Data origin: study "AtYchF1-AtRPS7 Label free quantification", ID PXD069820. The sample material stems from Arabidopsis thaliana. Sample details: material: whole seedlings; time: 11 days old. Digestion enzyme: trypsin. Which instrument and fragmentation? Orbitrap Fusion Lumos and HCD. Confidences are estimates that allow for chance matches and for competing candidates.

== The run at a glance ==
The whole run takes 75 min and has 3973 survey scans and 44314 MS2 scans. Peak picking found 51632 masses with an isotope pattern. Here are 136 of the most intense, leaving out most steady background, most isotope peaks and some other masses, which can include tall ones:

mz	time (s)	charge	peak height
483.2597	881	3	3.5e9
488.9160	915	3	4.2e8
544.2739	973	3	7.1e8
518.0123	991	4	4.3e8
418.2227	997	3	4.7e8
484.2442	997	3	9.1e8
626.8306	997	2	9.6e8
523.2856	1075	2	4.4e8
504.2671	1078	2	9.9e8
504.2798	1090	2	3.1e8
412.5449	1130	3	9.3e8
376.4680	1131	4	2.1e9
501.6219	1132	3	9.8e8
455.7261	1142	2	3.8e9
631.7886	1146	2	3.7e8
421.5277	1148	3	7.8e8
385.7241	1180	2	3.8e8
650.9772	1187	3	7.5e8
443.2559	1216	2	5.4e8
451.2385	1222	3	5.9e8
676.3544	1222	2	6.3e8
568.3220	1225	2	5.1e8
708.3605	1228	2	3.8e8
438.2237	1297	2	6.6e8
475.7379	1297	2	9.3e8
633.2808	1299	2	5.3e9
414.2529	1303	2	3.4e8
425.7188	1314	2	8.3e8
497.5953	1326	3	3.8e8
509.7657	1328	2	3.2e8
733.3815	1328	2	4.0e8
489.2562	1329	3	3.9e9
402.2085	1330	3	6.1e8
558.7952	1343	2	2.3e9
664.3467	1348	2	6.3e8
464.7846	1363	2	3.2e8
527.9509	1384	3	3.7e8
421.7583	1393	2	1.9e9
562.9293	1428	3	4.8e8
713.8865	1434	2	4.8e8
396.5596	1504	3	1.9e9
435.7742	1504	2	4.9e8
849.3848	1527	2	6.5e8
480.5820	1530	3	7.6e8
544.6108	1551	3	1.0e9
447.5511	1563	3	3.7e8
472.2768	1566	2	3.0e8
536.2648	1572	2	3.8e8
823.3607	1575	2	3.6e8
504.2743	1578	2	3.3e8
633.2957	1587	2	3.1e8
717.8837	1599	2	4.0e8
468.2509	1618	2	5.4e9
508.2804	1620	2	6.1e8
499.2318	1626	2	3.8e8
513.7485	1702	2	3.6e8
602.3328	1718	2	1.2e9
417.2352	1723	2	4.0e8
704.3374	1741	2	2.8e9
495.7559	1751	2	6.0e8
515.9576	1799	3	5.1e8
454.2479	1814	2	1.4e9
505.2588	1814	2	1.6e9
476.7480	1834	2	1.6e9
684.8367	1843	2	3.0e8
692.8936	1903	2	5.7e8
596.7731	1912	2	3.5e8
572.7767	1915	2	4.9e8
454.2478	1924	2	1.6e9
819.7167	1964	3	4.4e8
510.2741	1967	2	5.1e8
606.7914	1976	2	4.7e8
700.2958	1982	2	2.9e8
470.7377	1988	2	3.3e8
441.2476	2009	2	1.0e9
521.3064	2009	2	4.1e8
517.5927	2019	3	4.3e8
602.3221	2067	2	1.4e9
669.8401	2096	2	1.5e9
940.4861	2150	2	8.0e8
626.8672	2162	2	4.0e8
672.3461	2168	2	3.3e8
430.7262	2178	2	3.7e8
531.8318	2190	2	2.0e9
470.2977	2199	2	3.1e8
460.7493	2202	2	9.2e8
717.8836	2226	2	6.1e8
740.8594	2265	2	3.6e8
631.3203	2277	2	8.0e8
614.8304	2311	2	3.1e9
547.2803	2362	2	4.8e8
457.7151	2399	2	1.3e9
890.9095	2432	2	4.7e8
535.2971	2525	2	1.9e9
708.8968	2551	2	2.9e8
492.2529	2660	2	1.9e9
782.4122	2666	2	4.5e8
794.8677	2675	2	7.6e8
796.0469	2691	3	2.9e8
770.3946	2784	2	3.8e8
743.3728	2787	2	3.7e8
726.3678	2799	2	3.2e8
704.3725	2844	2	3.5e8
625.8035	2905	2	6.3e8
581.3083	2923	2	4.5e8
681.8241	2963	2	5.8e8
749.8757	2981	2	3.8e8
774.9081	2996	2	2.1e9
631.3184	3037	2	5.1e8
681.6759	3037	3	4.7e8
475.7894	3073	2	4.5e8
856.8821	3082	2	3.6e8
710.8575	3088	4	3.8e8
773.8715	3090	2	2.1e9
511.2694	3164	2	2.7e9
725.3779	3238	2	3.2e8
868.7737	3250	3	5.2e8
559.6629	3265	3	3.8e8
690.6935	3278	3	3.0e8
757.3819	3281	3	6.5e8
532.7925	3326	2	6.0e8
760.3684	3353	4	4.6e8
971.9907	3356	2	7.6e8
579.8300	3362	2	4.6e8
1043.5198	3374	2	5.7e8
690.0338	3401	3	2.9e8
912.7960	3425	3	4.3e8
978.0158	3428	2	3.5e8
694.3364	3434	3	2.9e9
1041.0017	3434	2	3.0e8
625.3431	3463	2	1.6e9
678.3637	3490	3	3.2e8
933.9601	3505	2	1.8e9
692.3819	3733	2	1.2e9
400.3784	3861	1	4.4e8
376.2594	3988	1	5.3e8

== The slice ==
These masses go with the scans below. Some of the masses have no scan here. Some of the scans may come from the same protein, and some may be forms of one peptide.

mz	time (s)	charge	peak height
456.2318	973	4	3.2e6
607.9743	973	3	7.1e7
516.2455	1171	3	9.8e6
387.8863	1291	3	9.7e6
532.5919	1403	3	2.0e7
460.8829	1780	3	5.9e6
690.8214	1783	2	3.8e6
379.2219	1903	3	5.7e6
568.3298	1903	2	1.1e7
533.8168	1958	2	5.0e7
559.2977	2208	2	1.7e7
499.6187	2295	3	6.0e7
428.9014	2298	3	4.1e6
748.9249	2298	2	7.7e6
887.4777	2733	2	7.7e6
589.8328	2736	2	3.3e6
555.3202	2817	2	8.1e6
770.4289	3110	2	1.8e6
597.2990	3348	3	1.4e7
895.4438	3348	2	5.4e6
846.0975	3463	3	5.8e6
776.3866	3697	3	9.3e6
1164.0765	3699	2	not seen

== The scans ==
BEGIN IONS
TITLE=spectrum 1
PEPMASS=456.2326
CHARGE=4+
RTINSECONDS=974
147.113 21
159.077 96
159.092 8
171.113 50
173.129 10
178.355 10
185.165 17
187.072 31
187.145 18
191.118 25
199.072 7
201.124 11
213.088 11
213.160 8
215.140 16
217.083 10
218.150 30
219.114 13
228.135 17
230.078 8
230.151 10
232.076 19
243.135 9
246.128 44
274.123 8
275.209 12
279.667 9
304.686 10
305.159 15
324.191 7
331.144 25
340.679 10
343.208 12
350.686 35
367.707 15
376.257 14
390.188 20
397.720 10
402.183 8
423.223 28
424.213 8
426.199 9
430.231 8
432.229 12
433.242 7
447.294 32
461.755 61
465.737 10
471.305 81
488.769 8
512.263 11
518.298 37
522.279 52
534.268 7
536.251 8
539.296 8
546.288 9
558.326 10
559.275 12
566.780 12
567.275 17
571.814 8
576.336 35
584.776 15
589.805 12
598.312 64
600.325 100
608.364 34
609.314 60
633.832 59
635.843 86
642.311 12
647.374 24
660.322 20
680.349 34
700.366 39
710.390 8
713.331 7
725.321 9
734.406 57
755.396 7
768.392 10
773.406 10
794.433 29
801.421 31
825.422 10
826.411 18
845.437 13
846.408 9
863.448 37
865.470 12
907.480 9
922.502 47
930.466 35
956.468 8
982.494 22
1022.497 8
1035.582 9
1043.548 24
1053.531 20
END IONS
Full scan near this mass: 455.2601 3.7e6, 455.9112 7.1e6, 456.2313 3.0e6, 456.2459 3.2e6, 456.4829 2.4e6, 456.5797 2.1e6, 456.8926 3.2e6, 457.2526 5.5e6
Possible peptides:
- DATDDKVTIESAEATKK | 99%
From: Cytosolic isocitrate dehydrogenase [NADP] (CICDH, Q9SRZ6)
Ion assignments:
- 159.077: a2
- 734.406: y7
- 863.448: y8
- 576.336: y5
- 447.294: y4
- 187.072: b2
- 423.223: y8-H2O++
- 647.374: y6
- 147.113: y1
- 367.707: y7++
- 376.257: y3
- 845.437: y8-H2O
- 432.229: y8++
- 275.209: y2
- 559.275: b16+++
- 558.326: y5-H2O
- 279.667: y5-H2O++
- 710.390: y13++
- 430.231: internal-EATK
- 488.769: y9++
- 539.296: y10++
- 536.251: b10-NH3++
- 324.191: y6++
Probably mixed in: FAQDNIAPHAER (3+), giving b2 219.114, y4 512.263, y5 609.314, y6 680.349, y8 907.480, y9 1022.497

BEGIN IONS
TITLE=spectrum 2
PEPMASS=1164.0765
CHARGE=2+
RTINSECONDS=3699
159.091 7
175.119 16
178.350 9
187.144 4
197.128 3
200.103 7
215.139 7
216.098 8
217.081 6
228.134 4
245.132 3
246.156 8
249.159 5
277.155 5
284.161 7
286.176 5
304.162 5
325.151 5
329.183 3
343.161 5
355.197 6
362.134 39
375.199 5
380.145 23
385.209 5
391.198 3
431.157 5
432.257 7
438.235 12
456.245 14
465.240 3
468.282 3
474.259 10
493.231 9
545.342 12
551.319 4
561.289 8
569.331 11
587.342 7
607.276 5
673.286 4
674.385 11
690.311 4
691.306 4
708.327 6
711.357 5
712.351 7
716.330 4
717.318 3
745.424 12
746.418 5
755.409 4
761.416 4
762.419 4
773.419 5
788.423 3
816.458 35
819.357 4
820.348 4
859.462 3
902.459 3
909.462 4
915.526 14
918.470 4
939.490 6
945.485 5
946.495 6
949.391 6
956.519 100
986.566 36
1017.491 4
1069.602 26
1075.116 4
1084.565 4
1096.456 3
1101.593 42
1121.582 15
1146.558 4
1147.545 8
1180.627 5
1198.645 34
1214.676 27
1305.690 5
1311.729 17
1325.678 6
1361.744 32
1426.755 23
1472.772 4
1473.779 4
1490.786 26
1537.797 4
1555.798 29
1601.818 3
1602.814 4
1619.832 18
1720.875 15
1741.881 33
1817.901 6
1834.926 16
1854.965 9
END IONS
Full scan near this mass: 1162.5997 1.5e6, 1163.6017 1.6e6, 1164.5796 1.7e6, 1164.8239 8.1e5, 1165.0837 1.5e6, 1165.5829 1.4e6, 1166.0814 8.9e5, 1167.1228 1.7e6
Possible peptides:
- DTYLNTEEFIDAVAAELKER | 99%
From: Cytosolic isocitrate dehydrogenase [NADP] (CICDH, Q9SRZ6)
Ion assignments:
- 1101.593: y10
- 362.134: b3-H2O
- 986.566: y9
- 816.458: y7
- 1361.744: y12
- 1214.676: y11
- 1490.786: y13
- 380.145: b3
- 1619.832: y14
- 1834.926: y16
- 175.119: y1
- 1720.875: y15
- 915.526: y8
- 545.342: y4
- 745.424: y6
- 674.385: y5
- 493.231: b4
- 216.098: internal-NT
- 432.257: y3
- 217.081: b2
- 708.327: b6
- 1817.901: y16-NH3
- 385.209: internal-AAEL
- 304.162: y2
- 607.276: b5
- 277.155: internal-YL
- 249.159: internal-YL-CO
- 1473.779: y13-H2O isotope
- 690.311: b6-H2O
- 1084.565: y10-NH3
- 1602.814: y14-NH3
- 228.134: internal-LN
- 819.357: b7-H2O
- 1472.772: y13-H2O
- 391.198: internal-YLN
- 329.183: internal-LNT
- 1601.818: y14-H2O
- 1096.456: b9-NH3
Probably mixed in: TSITALWEDIEIPANSIVEAR (2+), giving y2 246.156, y3 375.199, b5 474.259, b6 587.342, b7 773.419, y7 788.423, y8 859.462, b8 902.459, y9 956.519, b9 1017.491, y10 1069.602, y11 1198.645, y12 1311.729, y13 1426.755, y14 1555.798, y15 1741.881, y16 1854.965

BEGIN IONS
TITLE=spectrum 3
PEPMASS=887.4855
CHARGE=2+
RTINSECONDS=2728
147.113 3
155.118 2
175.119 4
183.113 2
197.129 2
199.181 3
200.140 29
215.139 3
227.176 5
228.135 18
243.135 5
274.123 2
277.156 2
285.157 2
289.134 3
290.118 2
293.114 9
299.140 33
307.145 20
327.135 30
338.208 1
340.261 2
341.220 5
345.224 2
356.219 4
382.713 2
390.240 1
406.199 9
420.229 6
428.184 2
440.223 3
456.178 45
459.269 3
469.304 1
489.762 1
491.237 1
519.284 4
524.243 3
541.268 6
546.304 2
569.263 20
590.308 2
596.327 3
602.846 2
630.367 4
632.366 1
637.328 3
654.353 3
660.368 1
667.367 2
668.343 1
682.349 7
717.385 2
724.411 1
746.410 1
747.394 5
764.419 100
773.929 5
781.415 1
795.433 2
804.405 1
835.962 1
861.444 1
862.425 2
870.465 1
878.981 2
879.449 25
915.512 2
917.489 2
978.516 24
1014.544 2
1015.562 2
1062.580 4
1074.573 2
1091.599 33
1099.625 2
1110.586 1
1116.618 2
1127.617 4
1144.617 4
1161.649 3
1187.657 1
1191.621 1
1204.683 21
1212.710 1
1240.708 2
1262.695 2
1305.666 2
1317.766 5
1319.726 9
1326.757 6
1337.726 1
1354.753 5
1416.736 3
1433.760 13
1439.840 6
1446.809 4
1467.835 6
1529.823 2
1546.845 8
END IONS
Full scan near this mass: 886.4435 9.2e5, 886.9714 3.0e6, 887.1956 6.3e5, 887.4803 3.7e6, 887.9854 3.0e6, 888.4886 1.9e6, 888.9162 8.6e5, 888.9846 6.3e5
Possible peptides:
- NILNGTVFREPIIC[+57.0215]K | 99%
From: Cytosolic isocitrate dehydrogenase [NADP] (CICDH, Q9SRZ6)
Ion assignments:
- 200.140: a2
- 307.145: y2
- 228.135: b2
- 1433.760: y12
- 1319.726: y11
- 1546.845: y13
- 1439.840: a13
- 1467.835: b13
- 420.229: y3
- 1326.757: a12
- 1354.753: b12
- 341.220: b3
- 773.929: y13++
- 1144.617: b10
- 1062.580: y8
- 630.367: y5
- 147.113: y1
- 1161.649: y9
- 289.134: y2-H2O
- 1416.736: y12-NH3
- 878.981: precursor-NH3++
- 1262.695: y10
- 1116.618: a10
- 915.512: y7
- 717.385: y12++
- 290.118: y2-NH3
- 285.157: internal-LNG
- 1529.823: y13-NH3
- 660.368: y11++
- 1337.726: b12-NH3
Probably mixed in: YYEIILVDPAHNAVR (2+), giving y1 175.119, b2 327.135, y3 345.224, b3 456.178, y4 459.269, b4 569.263, y5 596.327, y6 667.367, b5 682.349, y7 764.419, b6 795.433, y8 879.449, y9 978.516, y10 1091.599, y11 1204.683, y12 1317.766, y13 1446.809

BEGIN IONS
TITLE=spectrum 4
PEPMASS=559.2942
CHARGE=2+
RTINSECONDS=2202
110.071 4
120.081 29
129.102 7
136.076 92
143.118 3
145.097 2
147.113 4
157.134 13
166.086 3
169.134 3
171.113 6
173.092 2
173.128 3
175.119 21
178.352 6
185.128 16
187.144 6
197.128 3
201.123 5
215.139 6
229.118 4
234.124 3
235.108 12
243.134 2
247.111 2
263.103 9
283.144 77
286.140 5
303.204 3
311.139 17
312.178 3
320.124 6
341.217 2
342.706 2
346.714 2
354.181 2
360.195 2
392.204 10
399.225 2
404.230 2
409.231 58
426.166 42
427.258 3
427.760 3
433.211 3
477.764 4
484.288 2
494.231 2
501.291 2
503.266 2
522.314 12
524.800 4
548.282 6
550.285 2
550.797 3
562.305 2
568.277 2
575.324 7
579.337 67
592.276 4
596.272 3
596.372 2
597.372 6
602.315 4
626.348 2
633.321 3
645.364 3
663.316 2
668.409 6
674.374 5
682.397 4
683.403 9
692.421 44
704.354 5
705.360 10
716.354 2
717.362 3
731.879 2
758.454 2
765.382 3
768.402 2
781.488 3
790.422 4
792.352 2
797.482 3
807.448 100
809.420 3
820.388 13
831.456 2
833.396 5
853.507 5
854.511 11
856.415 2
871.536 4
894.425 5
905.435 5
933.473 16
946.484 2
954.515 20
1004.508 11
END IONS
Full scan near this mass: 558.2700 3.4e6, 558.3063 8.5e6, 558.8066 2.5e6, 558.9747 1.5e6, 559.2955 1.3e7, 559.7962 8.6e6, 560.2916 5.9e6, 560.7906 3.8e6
Possible peptides:
- YFDLGLPHR | 99%
From: Cytosolic isocitrate dehydrogenase [NADP] (CICDH, Q9SRZ6)
Ion assignments:
- 807.448: y7
- 136.076: imm(Y)
- 283.144: a2
- 579.337: y5
- 409.231: y3
- 692.421: y6
- 426.166: b3
- 120.081: imm(F)
- 175.119: y1
- 954.515: y8
- 311.139: b2
- 235.108: internal-FD-CO
- 522.314: y4
- 392.204: y3-NH3
- 263.103: internal-FD
- 171.113: internal-LG
- 201.123: internal-DL-CO
- 286.140: internal-DLG
- 110.071: imm(H)
- 790.422: y7-NH3
- 229.118: internal-DL
- 477.764: y8++
- 312.178: y2
- 143.118: internal-LG-CO
- 433.211: internal-FDLG
- 596.272: b5
- 562.305: y5-NH3
- 550.285: precursor-H2O++
- 399.225: internal-DLGL
- 346.714: y6++
- 404.230: y7++
- 568.277: a5
Probably mixed in: KLSDSAYEIALSHIK (3+), giving y1 147.113, y4 484.288, y5 597.372, b6 602.315, y6 668.409, b7 765.382, y7 781.488, b8 894.425

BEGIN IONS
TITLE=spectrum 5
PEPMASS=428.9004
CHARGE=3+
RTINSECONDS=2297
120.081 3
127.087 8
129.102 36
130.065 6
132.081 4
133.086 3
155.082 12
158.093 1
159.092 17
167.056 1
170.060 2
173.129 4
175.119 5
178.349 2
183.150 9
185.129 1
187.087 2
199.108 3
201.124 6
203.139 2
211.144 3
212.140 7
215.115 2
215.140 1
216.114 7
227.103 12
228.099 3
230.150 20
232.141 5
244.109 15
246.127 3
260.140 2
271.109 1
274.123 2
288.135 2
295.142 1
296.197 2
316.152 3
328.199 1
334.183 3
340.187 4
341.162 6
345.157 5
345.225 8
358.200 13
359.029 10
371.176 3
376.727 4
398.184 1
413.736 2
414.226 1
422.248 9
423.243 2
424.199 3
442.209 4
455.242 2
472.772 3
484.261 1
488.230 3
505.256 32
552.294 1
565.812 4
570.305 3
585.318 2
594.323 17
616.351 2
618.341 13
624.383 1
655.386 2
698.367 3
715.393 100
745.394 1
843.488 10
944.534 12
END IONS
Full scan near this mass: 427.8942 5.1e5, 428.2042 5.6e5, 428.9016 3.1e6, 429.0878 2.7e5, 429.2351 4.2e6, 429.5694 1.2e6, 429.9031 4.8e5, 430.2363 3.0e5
Possible peptides:
- PGWTKPIC[+57.0215]IGR | 99%
From: Cytosolic isocitrate dehydrogenase [NADP] (CICDH, Q9SRZ6) (or a close relative)
Ion assignments:
- 715.393: y6
- 505.256: y4
- 230.150: internal-TK
- 159.092: imm(W)
- 594.323: y10++
- 244.109: internal-GW
- 358.200: y6++
- 618.341: y5
- 944.534: y8
- 155.082: b2
- 843.488: y7
- 422.248: y7++
- 183.150: internal-PI-CO
- 345.225: y3
- 127.087: a2
- 212.140: internal-TK-H2O
- 216.114: internal-GW-CO
- 341.162: b3
- 232.141: y2
- 175.119: y1
- 345.157: internal-GWT
- 565.812: y9++
- 442.209: b4
- 371.176: internal-PIC[+57.0215]
- 570.305: b5
- 246.127: internal-IC[+57.0215]-CO
- 472.772: y8++
- 211.144: internal-PI
- 698.367: y6-NH3
- 334.183: b6++
- 488.230: y4-NH3
- 424.199: b4-H2O
- 585.318: y10-H2O++
- 288.135: internal-WT
- 274.123: internal-IC[+57.0215]
- 215.115: y2-NH3
- 413.736: y7-NH3++
- 260.140: internal-WT-CO
- 552.294: b5-H2O
- 158.093: y1-NH3
- 484.261: internal-PIC[+57.0215]I
- 328.199: y3-NH3

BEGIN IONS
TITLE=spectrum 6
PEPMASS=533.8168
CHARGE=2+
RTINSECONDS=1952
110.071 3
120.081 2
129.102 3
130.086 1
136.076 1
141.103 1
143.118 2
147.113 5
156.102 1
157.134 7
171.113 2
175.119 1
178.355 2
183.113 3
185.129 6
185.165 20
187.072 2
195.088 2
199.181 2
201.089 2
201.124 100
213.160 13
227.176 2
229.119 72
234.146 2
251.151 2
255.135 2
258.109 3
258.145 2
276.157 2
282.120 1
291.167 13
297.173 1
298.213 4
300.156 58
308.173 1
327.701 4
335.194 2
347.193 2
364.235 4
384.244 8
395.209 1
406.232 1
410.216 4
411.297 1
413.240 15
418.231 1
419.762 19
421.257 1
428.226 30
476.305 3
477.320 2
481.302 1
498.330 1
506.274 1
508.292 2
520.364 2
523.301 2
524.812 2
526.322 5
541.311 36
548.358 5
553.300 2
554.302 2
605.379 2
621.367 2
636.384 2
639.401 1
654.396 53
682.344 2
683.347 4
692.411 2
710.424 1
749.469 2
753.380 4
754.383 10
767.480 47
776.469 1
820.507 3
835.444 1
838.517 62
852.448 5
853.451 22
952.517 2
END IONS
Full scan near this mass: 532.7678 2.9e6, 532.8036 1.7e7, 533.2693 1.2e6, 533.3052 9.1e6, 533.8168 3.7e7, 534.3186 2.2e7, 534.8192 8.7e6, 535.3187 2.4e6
Possible peptides:
- DLALIIHGSK | 99%
From: Cytosolic isocitrate dehydrogenase [NADP] (CICDH, Q9SRZ6)
Ion assignments:
- 201.124: a2
- 229.119: b2
- 838.517: y8
- 300.156: b3
- 654.396: y6
- 767.480: y7
- 541.311: y5
- 428.226: y4
- 419.762: y8++
- 413.240: b4
- 291.167: y3
- 384.244: y7++
- 157.134: internal-LA-CO
- 185.129: internal-LA
- 526.322: b5
- 147.113: y1
- 410.216: y4-H2O
- 298.213: internal-LAL
- 364.235: internal-IIH
- 327.701: y6++
- 476.305: y9++
- 129.102: y1-H2O
- 110.071: imm(H)
- 820.507: y8-H2O
- 234.146: y2
- 195.088: internal-HG
- 636.384: y6-H2O
- 251.151: internal-IH
- 477.320: internal-LIIH
- 523.301: y5-H2O
- 199.181: internal-LI-CO
- 749.469: y7-H2O
- 227.176: internal-LI
- 524.812: precursor-H2O++
- 130.086: y1-NH3
- 776.469: b7
- 282.120: internal-HGS
- 421.257: internal-IIHG
- 308.173: internal-IHG
- 411.297: internal-LALI
- 498.330: a5
Probably mixed in: LVVAEFATSK (2+), giving b2 213.160, y3 335.194, y4 406.232, y5 553.300, y6 682.344, y7 753.380, y8 852.448

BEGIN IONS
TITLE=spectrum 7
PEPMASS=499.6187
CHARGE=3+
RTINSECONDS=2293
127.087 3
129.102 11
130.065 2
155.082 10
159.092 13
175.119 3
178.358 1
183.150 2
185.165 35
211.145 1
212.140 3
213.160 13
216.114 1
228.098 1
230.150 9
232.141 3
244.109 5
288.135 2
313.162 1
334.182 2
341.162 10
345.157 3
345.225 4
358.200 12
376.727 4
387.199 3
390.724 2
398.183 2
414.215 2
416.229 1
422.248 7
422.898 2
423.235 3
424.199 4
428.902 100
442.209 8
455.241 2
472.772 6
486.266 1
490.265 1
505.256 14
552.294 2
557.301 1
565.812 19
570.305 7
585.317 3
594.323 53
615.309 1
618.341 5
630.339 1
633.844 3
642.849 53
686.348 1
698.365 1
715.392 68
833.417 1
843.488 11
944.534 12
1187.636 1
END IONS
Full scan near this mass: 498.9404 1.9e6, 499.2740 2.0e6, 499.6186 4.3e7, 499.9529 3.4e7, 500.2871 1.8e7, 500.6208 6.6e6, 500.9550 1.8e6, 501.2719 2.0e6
Relative to scan 5, this peptide measures about 212.15 Da heavier. The peaks in common include that scan's y6, y6++, y7, y7++, y8, y8++, y9++ and y10++.
Possible peptides:
- LVPGWTKPIC[+57.0215]IGR | 99%
From: Cytosolic isocitrate dehydrogenase [NADP] (CICDH, Q9SRZ6) (or a close relative)
Ion assignments:
- 428.902: y11+++
- 715.392: y6
- 594.323: y10++
- 642.849: y11++
- 185.165: a2
- 565.812: y9++
- 505.256: y4
- 159.092: imm(W)
- 213.160: b2
- 358.200: y6++
- 944.534: y8
- 843.488: y7
- 341.162: internal-PGW
- 155.082: internal-PG
- 230.150: internal-TK
- 442.209: internal-PGWT
- 570.305: internal-PGWTK
- 422.248: y7++
- 472.772: y8++
- 618.341: y5
- 244.109: internal-GW
- 345.225: y3
- 633.844: y11-H2O++
- 232.141: y2
- 345.157: internal-GWT
- 127.087: internal-PG-CO
- 585.317: y10-H2O++
- 212.140: internal-TK-H2O
- 175.119: y1
- 288.135: internal-WT
- 183.150: internal-PI-CO
- 1187.636: y10
- 557.301: y9-NH3++
- 216.114: internal-GW-CO
- 416.229: internal-WTK
- 698.365: y6-NH3
- 211.145: internal-PI
Probably mixed in: QIVHALFAEVPDR (3+), giving y3 387.199, y4 486.266, y5 615.309, y6 686.348, y7 833.417

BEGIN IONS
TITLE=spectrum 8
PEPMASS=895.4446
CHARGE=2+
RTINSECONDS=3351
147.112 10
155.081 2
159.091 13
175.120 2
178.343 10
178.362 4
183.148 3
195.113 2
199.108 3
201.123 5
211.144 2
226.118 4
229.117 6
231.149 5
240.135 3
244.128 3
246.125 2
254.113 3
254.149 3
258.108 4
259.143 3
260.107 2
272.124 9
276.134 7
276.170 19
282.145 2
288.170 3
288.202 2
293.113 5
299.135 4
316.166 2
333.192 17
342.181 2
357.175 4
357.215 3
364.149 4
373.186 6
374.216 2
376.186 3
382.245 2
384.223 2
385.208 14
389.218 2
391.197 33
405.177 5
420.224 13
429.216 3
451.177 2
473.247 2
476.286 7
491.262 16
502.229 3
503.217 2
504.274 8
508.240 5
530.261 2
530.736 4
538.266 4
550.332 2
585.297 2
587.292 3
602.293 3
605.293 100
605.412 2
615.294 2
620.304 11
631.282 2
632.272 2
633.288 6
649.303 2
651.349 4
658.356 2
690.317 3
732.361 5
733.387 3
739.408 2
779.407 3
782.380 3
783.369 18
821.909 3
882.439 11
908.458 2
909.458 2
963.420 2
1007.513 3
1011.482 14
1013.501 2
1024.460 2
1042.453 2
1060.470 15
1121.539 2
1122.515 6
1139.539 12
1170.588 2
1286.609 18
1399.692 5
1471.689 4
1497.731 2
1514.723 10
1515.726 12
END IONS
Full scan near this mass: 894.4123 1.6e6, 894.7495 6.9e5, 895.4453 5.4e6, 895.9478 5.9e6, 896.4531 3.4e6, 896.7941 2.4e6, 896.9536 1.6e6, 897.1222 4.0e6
Possible peptides:
- FKDIFQEVYEASWK | 99%
From: Cytosolic isocitrate dehydrogenase [NADP] (CICDH, Q9SRZ6)
Ion assignments:
- 391.197: b3
- 276.170: b2
- 783.369: y6
- 1286.609: y10
- 333.192: y2
- 491.262: y4
- 1011.482: y8
- 159.091: imm(W)
- 420.224: y3
- 1515.726: y12 isotope
- 1139.539: y9
- 620.304: y5
- 882.439: y7
- 147.112: y1
- 1514.723: y12
- 276.134: internal-FQ
- 1122.515: y9-NH3
- 229.117: internal-DI
- 373.186: b3-H2O
- 201.123: internal-DI-CO
- 405.177: internal-FQE
- 1399.692: y11
- 293.113: internal-YE
- 357.175: internal-QEV
- 364.149: internal-YEA
- 258.108: internal-QE
- 651.349: b5
- 821.909: y13++
- 259.143: b2-NH3
- 357.215: internal-KDI
- 376.186: internal-DIF
- 779.407: b6
- 1007.513: b8
- 244.128: internal-KD
- 602.293: y5-H2O
- 389.218: internal-IFQ
- 909.458: b7 isotope
- 1170.588: b9
- 908.458: b7
- 1121.539: y9-H2O
- 316.166: y2-NH3
- 473.247: y4-H2O

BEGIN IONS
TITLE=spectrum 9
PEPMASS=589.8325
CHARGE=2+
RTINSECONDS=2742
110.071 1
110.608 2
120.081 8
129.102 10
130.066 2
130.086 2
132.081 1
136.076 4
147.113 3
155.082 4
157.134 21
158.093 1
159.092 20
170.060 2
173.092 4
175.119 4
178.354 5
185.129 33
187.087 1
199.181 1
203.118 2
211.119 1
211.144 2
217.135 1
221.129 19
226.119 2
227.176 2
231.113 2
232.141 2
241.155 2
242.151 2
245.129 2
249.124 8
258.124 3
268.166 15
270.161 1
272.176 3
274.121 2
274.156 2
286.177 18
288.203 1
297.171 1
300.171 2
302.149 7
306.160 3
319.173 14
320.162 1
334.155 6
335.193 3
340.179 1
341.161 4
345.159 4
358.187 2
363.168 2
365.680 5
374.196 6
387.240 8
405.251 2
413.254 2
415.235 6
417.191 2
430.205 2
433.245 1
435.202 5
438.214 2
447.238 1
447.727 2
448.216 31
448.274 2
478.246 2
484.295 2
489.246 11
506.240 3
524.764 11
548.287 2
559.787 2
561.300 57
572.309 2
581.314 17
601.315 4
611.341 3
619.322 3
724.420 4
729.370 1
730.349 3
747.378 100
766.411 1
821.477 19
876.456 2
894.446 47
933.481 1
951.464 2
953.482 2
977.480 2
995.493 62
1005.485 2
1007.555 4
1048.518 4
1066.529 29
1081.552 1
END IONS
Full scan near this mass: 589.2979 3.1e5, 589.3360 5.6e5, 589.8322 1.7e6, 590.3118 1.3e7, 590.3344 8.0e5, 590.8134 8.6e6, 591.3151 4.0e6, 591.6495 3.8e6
Possible peptides:
- K[+43.0058]WPLYLSTK | 40%
- another sequence or form | 60%
From: Cytosolic isocitrate dehydrogenase [NADP] (CICDH, Q9SRZ6) (or a close relative), if the peptide is right
Ion assignments:
- 159.092: imm(W)
- 821.477: y7
- 581.314: precursor-NH3++
- 129.102: y1-H2O
- 1007.555: y8
- 341.161: b2-NH3
- 136.076: imm(Y)
- 724.420: y6
- 147.113: y1
- 611.341: y5
- 335.193: y3
- 438.214: b3-NH3
- 358.187: b2
- 448.274: y4
- 130.086: y1-NH3
- 340.179: b2-H2O
- 297.171: y5-H2O++

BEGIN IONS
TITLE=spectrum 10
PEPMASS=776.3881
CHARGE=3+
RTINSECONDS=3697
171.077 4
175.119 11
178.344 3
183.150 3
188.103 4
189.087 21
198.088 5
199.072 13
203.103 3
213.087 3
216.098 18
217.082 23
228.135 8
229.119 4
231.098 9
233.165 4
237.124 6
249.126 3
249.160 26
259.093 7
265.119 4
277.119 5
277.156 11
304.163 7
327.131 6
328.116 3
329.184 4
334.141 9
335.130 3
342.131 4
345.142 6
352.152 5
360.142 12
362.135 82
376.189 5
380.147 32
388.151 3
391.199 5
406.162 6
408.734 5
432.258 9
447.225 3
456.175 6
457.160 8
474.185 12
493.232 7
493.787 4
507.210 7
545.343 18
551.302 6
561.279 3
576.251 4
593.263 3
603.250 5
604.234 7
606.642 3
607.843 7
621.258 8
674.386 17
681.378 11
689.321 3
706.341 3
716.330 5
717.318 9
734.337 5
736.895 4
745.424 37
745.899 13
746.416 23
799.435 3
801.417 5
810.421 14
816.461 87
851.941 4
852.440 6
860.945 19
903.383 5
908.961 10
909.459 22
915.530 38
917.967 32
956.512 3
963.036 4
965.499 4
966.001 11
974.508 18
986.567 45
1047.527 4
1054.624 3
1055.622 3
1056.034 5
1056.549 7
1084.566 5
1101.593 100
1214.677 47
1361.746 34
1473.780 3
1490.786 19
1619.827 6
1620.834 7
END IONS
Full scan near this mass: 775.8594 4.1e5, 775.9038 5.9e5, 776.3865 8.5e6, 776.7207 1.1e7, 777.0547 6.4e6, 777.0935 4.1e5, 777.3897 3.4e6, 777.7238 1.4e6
The same neutral mass as scan 2, at another charge and at about the same time. Recurring here: that scan's y7, y8, y9, y10, y11, y12, y13 and y14.
Possible peptides:
- DTYLNTEEFIDAVAAELKER | 99%
From: Cytosolic isocitrate dehydrogenase [NADP] (CICDH, Q9SRZ6)
Ion assignments:
- 1101.593: y10
- 816.461: y7
- 362.135: b3-H2O
- 1214.677: y11
- 986.567: y9
- 915.530: y8
- 745.424: y6
- 1361.746: y12
- 917.967: y16++
- 380.147: b3
- 249.160: internal-YL-CO
- 217.082: b2
- 909.459: y16-NH3++
- 189.087: a2
- 860.945: y15++
- 1490.786: y13
- 216.098: internal-NT
- 974.508: y17++
- 545.343: y4
- 674.386: y5
- 810.421: y14++
- 199.072: b2-H2O
- 745.899: y13++
- 360.142: internal-TEE
- 474.185: internal-NTEE
- 966.001: y17-NH3++
- 681.378: y12++
- 277.156: internal-YL
- 175.119: y1
- 908.961: y16-H2O++
- 432.258: y3
- 231.098: internal-TE
- 228.135: internal-LN
- 259.093: internal-EE
- 304.163: y2
- 493.232: b4
- 607.843: y11++
- 1620.834: y14 isotope
- 507.210: internal-TEEF
- 406.162: internal-EEF
- 1619.827: y14
- 237.124: internal-TY-CO
- 852.440: y15-NH3++
- 345.142: internal-NTE
- 327.131: internal-NTE-H2O
- 551.302: y10++
- 391.199: internal-YLN
- 277.119: internal-EF
- 408.734: y7++
- 801.417: y14-H2O++
- 352.152: a3
- 1056.034: y18++
- 1084.566: y10-NH3
- 376.189: internal-FID
- 198.088: internal-NT-H2O
- 1047.527: y18-NH3++
- 493.787: y9++
- 188.103: internal-NT-CO
- 329.184: y5-NH3++
- 851.941: y15-H2O++
- 265.119: internal-TY
- 229.119: internal-ID
- 965.499: y17-H2O++
- 736.895: y13-H2O++
- 342.131: internal-TEE-H2O
- 799.435: y7-NH3
- 447.225: internal-FIDA
- 213.087: internal-TE-H2O
- 203.103: internal-TE-CO
- 249.126: internal-EF-CO
- 388.151: internal-EEF-H2O

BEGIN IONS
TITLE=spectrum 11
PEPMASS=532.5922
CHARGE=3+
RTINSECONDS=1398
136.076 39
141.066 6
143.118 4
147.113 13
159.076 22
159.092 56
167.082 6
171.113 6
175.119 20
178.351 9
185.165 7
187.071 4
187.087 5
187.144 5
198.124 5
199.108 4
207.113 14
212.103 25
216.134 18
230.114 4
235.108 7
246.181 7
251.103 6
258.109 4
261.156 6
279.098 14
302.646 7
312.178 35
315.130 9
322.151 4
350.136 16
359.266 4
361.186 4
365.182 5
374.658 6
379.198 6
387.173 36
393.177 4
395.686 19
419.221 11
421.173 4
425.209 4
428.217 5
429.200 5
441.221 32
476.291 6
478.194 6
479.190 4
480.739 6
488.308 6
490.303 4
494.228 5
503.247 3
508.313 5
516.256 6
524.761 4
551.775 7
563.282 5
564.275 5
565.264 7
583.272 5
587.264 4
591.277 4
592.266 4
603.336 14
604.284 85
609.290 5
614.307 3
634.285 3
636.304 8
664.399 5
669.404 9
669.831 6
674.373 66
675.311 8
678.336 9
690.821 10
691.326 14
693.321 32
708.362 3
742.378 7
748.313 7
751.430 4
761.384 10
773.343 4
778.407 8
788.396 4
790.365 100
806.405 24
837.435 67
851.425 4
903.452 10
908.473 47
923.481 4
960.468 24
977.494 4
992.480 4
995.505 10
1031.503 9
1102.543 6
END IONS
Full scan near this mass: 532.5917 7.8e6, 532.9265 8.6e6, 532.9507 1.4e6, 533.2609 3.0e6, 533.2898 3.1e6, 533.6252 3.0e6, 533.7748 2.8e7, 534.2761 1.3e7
Possible peptides:
- SKYDAAGIWYEHR | 99%
From: Cytosolic isocitrate dehydrogenase [NADP] (CICDH, Q9SRZ6)
Ion assignments:
- 790.365: y5
- 604.284: y4
- 159.092: imm(W)
- 136.076: imm(Y)
- 387.173: y5-NH3++
- 312.178: y2
- 441.221: y3
- 693.321: b7
- 960.468: y7
- 806.405: b8
- 159.076: internal-DA-CO
- 175.119: y1
- 395.686: y5++
- 216.134: b2
- 350.136: internal-YDA
- 279.098: internal-YD
- 691.326: y11++ isotope
- 690.821: y11++
- 903.452: y6
- 1031.503: y8
- 315.130: internal-DAAG
- 675.311: b7-H2O
- 636.304: b6
- 778.407: a8
- 302.646: y4++
- 551.775: y9++
- 565.264: b5
- 379.198: b3
- 1102.543: y9
- 251.103: internal-YD-CO
- 516.256: y8++
- 171.113: internal-GI
- 480.739: y7++
- 609.290: y10++
- 494.228: b4
- 198.124: b2-H2O
- 788.396: b8-H2O
- 199.108: b2-NH3
- 773.343: y5-NH3
- 992.480: b9
- 143.118: internal-GI-CO
- 187.071: internal-DA
- 479.190: internal-WYE
- 421.173: internal-YDAA
- 361.186: b3-H2O
- 258.109: internal-DAA
- 634.285: b11-NH3++
Probably mixed in: KVYVGQGDSGVVYVK (3+), giving y1 147.113, y2 246.181, b4 490.303, y4 508.313, y6 664.399, y7 751.430, y9 923.481

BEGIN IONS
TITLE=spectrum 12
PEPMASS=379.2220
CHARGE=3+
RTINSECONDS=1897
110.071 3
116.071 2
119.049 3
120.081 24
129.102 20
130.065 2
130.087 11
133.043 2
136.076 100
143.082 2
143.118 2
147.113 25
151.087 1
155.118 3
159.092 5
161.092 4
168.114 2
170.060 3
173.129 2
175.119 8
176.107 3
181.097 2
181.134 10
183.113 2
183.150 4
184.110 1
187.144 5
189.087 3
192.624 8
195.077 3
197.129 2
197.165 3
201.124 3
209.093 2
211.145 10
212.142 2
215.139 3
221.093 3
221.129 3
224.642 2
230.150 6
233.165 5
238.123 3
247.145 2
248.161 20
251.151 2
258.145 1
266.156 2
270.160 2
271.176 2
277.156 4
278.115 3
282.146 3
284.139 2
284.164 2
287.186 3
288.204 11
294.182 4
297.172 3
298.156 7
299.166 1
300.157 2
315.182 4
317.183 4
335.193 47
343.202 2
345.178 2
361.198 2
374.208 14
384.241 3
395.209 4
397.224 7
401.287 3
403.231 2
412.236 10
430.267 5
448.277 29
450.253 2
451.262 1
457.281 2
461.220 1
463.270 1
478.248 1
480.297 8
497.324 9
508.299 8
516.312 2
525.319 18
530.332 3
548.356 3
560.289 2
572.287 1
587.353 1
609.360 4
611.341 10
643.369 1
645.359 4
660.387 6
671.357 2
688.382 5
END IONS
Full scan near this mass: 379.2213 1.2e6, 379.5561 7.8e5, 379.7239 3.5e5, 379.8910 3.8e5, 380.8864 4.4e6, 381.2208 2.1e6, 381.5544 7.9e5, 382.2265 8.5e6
Possible peptides:
- KWPLYLSTK | 99%
From: Cytosolic isocitrate dehydrogenase [NADP] (CICDH, Q9SRZ6) (or a close relative)
Ion assignments:
- 136.076: imm(Y)
- 335.193: y3
- 448.277: y4
- 147.113: y1
- 248.161: y2
- 129.102: y1-H2O
- 525.319: b4
- 374.208: internal-PLY
- 130.087: y1-NH3
- 211.145: internal-PL
- 611.341: y5
- 412.236: b3
- 497.324: a4
- 397.224: internal-WPL
- 298.156: b2-NH3
- 230.150: y2-H2O
- 660.387: a5
- 430.267: y4-H2O
- 688.382: b5
- 277.156: internal-LY
- 317.183: y3-H2O
- 183.150: internal-PL-CO
- 315.182: b2
- 395.209: b3-NH3
- 161.092: internal-ST-CO
- 189.087: internal-ST
- 297.172: b2-H2O
- 287.186: a2
- 384.241: a3
- 201.124: internal-LS
- 671.357: b5-NH3
- 284.139: internal-WP
- 224.642: y4++
- 116.071: y2-NH3++
- 560.289: internal-WPLY
- 173.129: internal-LS-CO
- 183.113: internal-LS-H2O

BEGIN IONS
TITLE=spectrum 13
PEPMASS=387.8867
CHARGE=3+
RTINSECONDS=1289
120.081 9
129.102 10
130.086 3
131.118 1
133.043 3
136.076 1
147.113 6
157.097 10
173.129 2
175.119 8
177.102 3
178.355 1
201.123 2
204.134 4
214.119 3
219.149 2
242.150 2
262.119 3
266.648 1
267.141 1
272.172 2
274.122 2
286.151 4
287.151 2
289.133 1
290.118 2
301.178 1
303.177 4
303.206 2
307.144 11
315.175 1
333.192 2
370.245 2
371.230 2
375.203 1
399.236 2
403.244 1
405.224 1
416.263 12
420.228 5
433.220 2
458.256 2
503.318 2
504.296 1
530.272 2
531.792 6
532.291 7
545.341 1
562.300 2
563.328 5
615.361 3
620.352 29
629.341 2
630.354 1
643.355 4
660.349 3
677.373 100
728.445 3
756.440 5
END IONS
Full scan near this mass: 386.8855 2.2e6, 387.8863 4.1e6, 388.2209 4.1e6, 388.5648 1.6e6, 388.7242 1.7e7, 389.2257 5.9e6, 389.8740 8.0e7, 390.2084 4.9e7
Compared with scan 3, this peptide measures about 612.32 Da lighter. The peaks in common include that scan's y1, y2 and y3. Moved by the same mass: that scan's b10 to 532.291 (b4 here).
Possible peptides:
- VFREPIIC[+57.0215]K | 99%
From: Cytosolic isocitrate dehydrogenase [NADP] (CICDH, Q9SRZ6)
Ion assignments:
- 307.144: y2
- 129.102: y1-H2O
- 120.081: imm(F)
- 532.291: b4
- 531.792: y8++
- 147.113: y1
- 420.228: y3
- 133.043: imm(C(cam))
- 130.086: y1-NH3
- 629.341: b5
- 458.256: y7++
- 219.149: a2
- 290.118: y2-NH3
- 289.133: y2-H2O
- 315.175: b5++
- 504.296: a4
- 403.244: b3
- 266.648: b4++

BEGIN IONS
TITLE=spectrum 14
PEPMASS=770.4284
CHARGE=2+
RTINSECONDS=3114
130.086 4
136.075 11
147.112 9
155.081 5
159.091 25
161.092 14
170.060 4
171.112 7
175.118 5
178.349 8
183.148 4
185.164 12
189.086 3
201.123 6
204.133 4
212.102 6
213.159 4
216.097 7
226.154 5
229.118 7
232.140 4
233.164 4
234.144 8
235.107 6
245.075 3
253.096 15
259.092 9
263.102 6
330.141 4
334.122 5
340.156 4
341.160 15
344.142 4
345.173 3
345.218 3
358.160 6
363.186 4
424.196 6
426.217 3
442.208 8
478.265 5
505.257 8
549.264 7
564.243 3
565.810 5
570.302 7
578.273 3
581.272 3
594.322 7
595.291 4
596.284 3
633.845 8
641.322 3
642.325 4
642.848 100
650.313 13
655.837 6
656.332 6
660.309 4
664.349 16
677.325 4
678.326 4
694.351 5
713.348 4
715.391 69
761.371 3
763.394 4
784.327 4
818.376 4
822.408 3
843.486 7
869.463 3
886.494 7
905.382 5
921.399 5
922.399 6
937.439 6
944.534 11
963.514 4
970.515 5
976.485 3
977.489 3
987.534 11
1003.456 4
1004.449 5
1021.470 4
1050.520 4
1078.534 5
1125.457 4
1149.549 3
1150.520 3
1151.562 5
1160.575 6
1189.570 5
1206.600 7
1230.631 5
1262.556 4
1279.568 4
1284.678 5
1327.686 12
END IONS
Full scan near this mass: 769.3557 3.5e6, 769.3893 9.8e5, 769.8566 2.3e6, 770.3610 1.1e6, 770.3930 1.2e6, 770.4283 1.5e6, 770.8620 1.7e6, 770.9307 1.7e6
Against scan 7, the neutral mass is about 43.01 Da heavier. Recurring here: scan 7's b2, y1, y2, y3, y4 and y6. Moved by the same mass, divided by the ion's charge: that scan's y7 to 886.494, y8 to 987.534, y10 to 1230.631, y11++ to 664.349.
Possible peptides:
- LVPGWTK[+43.0058]PIC[+57.0215]IGR | 85%
- another sequence or form | 15%
From: Cytosolic isocitrate dehydrogenase [NADP] (CICDH, Q9SRZ6) (or a close relative)
Ion assignments:
- 715.391: y6
- 159.091: imm(W)
- 664.349: y11++
- 341.160: internal-PGW
- 1327.686: y11
- 185.164: a2
- 987.534: y8
- 505.257: y4
- 442.208: internal-PGWT
- 886.494: y7
- 656.332: y11-NH3++ isotope
- 655.837: y11-NH3++
- 1230.631: y10
- 970.515: y8-NH3
- 175.118: y1
- 213.159: b2
- 232.140: y2
- 869.463: y7-NH3
- 345.218: y3

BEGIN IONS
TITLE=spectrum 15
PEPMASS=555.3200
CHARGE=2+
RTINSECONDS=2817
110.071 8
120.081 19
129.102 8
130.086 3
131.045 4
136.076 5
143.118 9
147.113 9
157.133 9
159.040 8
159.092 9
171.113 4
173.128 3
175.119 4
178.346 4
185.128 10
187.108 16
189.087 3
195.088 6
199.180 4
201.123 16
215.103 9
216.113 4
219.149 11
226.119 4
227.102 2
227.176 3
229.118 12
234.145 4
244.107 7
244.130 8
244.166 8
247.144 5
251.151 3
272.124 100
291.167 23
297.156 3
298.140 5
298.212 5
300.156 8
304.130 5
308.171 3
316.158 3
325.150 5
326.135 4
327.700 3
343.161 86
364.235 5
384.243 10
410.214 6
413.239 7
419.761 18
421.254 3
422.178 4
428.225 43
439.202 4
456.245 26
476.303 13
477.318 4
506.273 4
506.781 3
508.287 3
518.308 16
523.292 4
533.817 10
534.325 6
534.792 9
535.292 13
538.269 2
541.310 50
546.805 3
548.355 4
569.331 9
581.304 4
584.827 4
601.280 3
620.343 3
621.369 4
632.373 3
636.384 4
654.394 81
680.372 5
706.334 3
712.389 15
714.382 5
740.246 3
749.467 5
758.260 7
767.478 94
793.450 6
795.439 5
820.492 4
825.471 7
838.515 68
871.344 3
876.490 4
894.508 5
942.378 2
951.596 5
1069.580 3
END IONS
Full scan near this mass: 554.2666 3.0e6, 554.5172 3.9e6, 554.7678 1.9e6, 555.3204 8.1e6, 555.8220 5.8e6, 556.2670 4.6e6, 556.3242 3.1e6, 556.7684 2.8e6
Against scan 6, this peptide measures about 43.01 Da heavier. Shared peaks include scan 6's y5, y6, y6++, y7, y7++, y8, y8++ and y9++. Shifted by that mass: that scan's b2 to 272.124, b3 to 343.161, b4 to 456.245, b5 to 569.331.
Possible peptides:
- [+43.0058]-DLALIIHGSK | 85%
- another sequence or form | 15%
From: Cytosolic isocitrate dehydrogenase [NADP] (CICDH, Q9SRZ6)
Ion assignments:
- 272.124: b2
- 767.478: y7
- 343.161: b3
- 654.394: y6
- 838.515: y8
- 541.310: y5
- 428.225: y4
- 456.245: b4
- 291.167: y3
- 419.761: y8++
- 476.303: y9++
- 384.243: y7++
- 185.128: internal-LA
- 569.331: b5
- 147.113: y1
- 157.133: internal-LA-CO
- 129.102: y1-H2O
- 110.071: imm(H)
- 159.040: b1
- 244.130: a2
- 195.088: internal-HG
- 410.214: y4-H2O
- 298.212: internal-LAL
- 951.596: y9
- 749.467: y7-H2O
- 364.235: internal-IIH
- 325.150: b3-H2O
- 477.318: internal-LIIH
- 131.045: a1
- 234.145: y2
- 876.490: b8
- 636.384: y6-H2O
- 199.180: internal-LI-CO
- 130.086: y1-NH3
- 421.254: internal-IIHG
- 327.700: y6++
- 251.151: internal-IH
- 546.805: precursor-NH3++
- 227.176: internal-LI
- 308.171: internal-IHG

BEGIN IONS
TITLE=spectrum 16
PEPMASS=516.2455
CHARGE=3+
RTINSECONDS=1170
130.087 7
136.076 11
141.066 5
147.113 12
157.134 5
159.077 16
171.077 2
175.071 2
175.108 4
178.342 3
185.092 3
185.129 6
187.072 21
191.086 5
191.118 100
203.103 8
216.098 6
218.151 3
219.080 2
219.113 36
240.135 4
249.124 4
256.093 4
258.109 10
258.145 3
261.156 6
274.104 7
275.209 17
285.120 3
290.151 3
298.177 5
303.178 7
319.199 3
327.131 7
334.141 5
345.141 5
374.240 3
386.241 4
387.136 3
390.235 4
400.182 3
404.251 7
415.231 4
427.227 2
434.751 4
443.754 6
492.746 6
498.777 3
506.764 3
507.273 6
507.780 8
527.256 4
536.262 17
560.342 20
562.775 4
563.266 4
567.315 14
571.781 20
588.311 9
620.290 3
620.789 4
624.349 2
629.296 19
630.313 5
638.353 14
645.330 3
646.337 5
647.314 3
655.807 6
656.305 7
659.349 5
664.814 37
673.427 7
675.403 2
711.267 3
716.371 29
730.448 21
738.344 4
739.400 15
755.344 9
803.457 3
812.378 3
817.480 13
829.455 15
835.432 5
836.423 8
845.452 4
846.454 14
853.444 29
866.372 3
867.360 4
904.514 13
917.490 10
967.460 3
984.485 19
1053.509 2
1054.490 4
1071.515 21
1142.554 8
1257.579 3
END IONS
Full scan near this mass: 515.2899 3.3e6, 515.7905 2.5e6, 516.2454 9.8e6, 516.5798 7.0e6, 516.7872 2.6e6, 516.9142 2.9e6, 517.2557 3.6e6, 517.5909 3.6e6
Possible peptides:
- AFADASMNTAYEKK | 99%
From: Cytosolic isocitrate dehydrogenase [NADP] (CICDH, Q9SRZ6)
Ion assignments:
- 191.118: a2
- 664.814: y12++
- 219.113: b2
- 853.444: y7
- 187.072: internal-AD
- 1071.515: y9
- 571.781: y10++
- 984.485: y8
- 629.296: y11++
- 275.209: y2
- 536.262: y9++
- 159.077: internal-AS
- 739.400: y6
- 567.315: y4
- 638.353: y5
- 147.113: y1
- 136.076: imm(Y)
- 258.109: internal-ADA
- 1142.554: y10
- 836.423: y7-NH3
- 130.087: y1-NH3
- 274.104: internal-DAS
- 404.251: y3
- 656.305: y12-NH3++
- 216.098: internal-NT
- 655.807: y12-H2O++
- 492.746: y8++
- 345.141: internal-ADAS
- 141.066: internal-AS-H2O
- 334.141: internal-FAD
- 835.432: y7-H2O
- 191.086: internal-SM-CO
- 240.135: internal-EK-H2O
- 386.241: y3-H2O
- 256.093: internal-DAS-H2O
- 738.344: y13++
- 563.266: y10-NH3++
- 620.789: y11-H2O++ isotope
- 527.256: y9-H2O++
- 1054.490: y9-NH3
- 562.775: y10-H2O++
- 620.290: y11-H2O++
- 1257.579: y11
- 967.460: y8-NH3
- 290.151: b3
- 258.145: internal-EK
- 427.227: y7++
- 1053.509: y9-H2O
- 219.080: internal-SM

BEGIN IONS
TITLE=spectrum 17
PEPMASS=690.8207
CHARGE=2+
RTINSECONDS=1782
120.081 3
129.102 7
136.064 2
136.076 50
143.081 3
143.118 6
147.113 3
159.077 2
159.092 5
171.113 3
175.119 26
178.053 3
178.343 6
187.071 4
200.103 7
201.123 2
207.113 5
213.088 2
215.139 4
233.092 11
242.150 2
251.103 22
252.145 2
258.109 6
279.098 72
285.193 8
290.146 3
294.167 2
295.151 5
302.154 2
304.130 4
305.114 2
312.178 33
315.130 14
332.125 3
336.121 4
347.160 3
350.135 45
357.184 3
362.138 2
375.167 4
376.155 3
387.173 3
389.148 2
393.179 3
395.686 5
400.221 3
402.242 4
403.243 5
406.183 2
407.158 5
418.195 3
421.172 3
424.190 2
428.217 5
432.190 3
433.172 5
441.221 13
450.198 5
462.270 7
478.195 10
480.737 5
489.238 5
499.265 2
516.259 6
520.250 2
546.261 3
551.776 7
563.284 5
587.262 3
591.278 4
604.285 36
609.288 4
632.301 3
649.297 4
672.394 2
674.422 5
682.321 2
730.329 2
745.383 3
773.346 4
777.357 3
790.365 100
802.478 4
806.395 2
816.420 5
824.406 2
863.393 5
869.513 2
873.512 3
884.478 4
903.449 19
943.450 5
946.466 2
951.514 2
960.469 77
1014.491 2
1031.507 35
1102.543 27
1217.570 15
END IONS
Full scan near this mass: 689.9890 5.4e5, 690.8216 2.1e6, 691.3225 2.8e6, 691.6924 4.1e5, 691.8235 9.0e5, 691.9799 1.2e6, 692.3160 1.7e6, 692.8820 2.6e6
Compared with scan 11, the neutral mass is about 215.13 Da lighter. The peaks in common include that scan's y6, y7, y7++, y8, y8++, y9, y9++ and y10++. Shifted by that mass: that scan's b4 to 279.098 (b2 here), b5 to 350.135 (b3 here), b6 to 421.172 (b4 here), b7 to 478.195 (b5 here), b8 to 591.278 (b6 here).
Possible peptides:
- YDAAGIWYEHR | 99%
From: Cytosolic isocitrate dehydrogenase [NADP] (CICDH, Q9SRZ6)
Ion assignments:
- 790.365: y5
- 960.469: y7
- 279.098: b2
- 136.076: imm(Y)
- 350.135: b3
- 604.285: y4
- 1031.507: y8
- 312.178: y2
- 1102.543: y9
- 175.119: y1
- 251.103: a2
- 903.449: y6
- 1217.570: y10
- 315.130: internal-DAAG
- 441.221: y3
- 478.195: b5
- 551.776: y9++
- 200.103: internal-AAG
- 258.109: internal-DAA
- 143.118: internal-GI-CO
- 516.259: y8++
- 563.284: a6
- 480.737: y7++
- 295.151: y2-NH3
- 395.686: y5++
- 159.092: imm(W)
- 943.450: y7-NH3
- 450.198: a5
- 187.071: internal-DA
- 609.288: y10++
- 591.278: b6
- 143.081: internal-AA
- 387.173: y5-NH3++
- 587.262: y4-NH3
- 393.179: a4
- 421.172: b4
- 171.113: internal-GI
- 332.125: b3-H2O
- 777.357: b7
- 424.190: y3-NH3
- 242.150: internal-AGI
- 294.167: y2-H2O
- 159.077: internal-DA-CO

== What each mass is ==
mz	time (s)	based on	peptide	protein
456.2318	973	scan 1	DATDDKVTIESAEATKK	CICDH
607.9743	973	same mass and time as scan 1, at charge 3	DATDDKVTIESAEATKK	CICDH
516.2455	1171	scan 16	AFADASMNTAYEKK	CICDH
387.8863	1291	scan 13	VFREPIIC[+57.0215]K	CICDH
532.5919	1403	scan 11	SKYDAAGIWYEHR	CICDH
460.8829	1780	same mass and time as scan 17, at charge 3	YDAAGIWYEHR	CICDH
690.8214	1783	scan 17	YDAAGIWYEHR	CICDH
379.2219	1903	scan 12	KWPLYLSTK	CICDH (or a close relative)
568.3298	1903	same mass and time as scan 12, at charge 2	KWPLYLSTK	CICDH (or a close relative)
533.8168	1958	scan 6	DLALIIHGSK	CICDH
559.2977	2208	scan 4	YFDLGLPHR	CICDH
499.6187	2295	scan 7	LVPGWTKPIC[+57.0215]IGR	CICDH (or a close relative)
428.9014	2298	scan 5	PGWTKPIC[+57.0215]IGR	CICDH (or a close relative)
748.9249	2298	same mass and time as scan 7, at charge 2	LVPGWTKPIC[+57.0215]IGR	CICDH (or a close relative)
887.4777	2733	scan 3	NILNGTVFREPIIC[+57.0215]K	CICDH
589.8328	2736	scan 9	K[+43.0058]WPLYLSTK (only a guess)	CICDH (or a close relative), if the peptide is right
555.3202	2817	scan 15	[+43.0058]-DLALIIHGSK	CICDH
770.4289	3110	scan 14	LVPGWTK[+43.0058]PIC[+57.0215]IGR	CICDH (or a close relative)
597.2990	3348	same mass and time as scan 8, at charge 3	FKDIFQEVYEASWK	CICDH
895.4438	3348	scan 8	FKDIFQEVYEASWK	CICDH
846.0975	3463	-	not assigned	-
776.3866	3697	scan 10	DTYLNTEEFIDAVAAELKER	CICDH
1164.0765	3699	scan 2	DTYLNTEEFIDAVAAELKER	CICDH

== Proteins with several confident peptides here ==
- Scans 1, 2, 3, 4, 5, 6, 7, 8, 10, 11, 12, 13, 14, 15, 16 and 17: 13 peptides of Cytosolic isocitrate dehydrogenase [NADP] (CICDH, Q9SRZ6). These scans cover residues 43-68, 103-117, 122-134, 191-212, 223-249, 375-384 and 388-407 of its 410 residues. 3 of the peptides could also come from a close relative. Scan 9 may belong here too.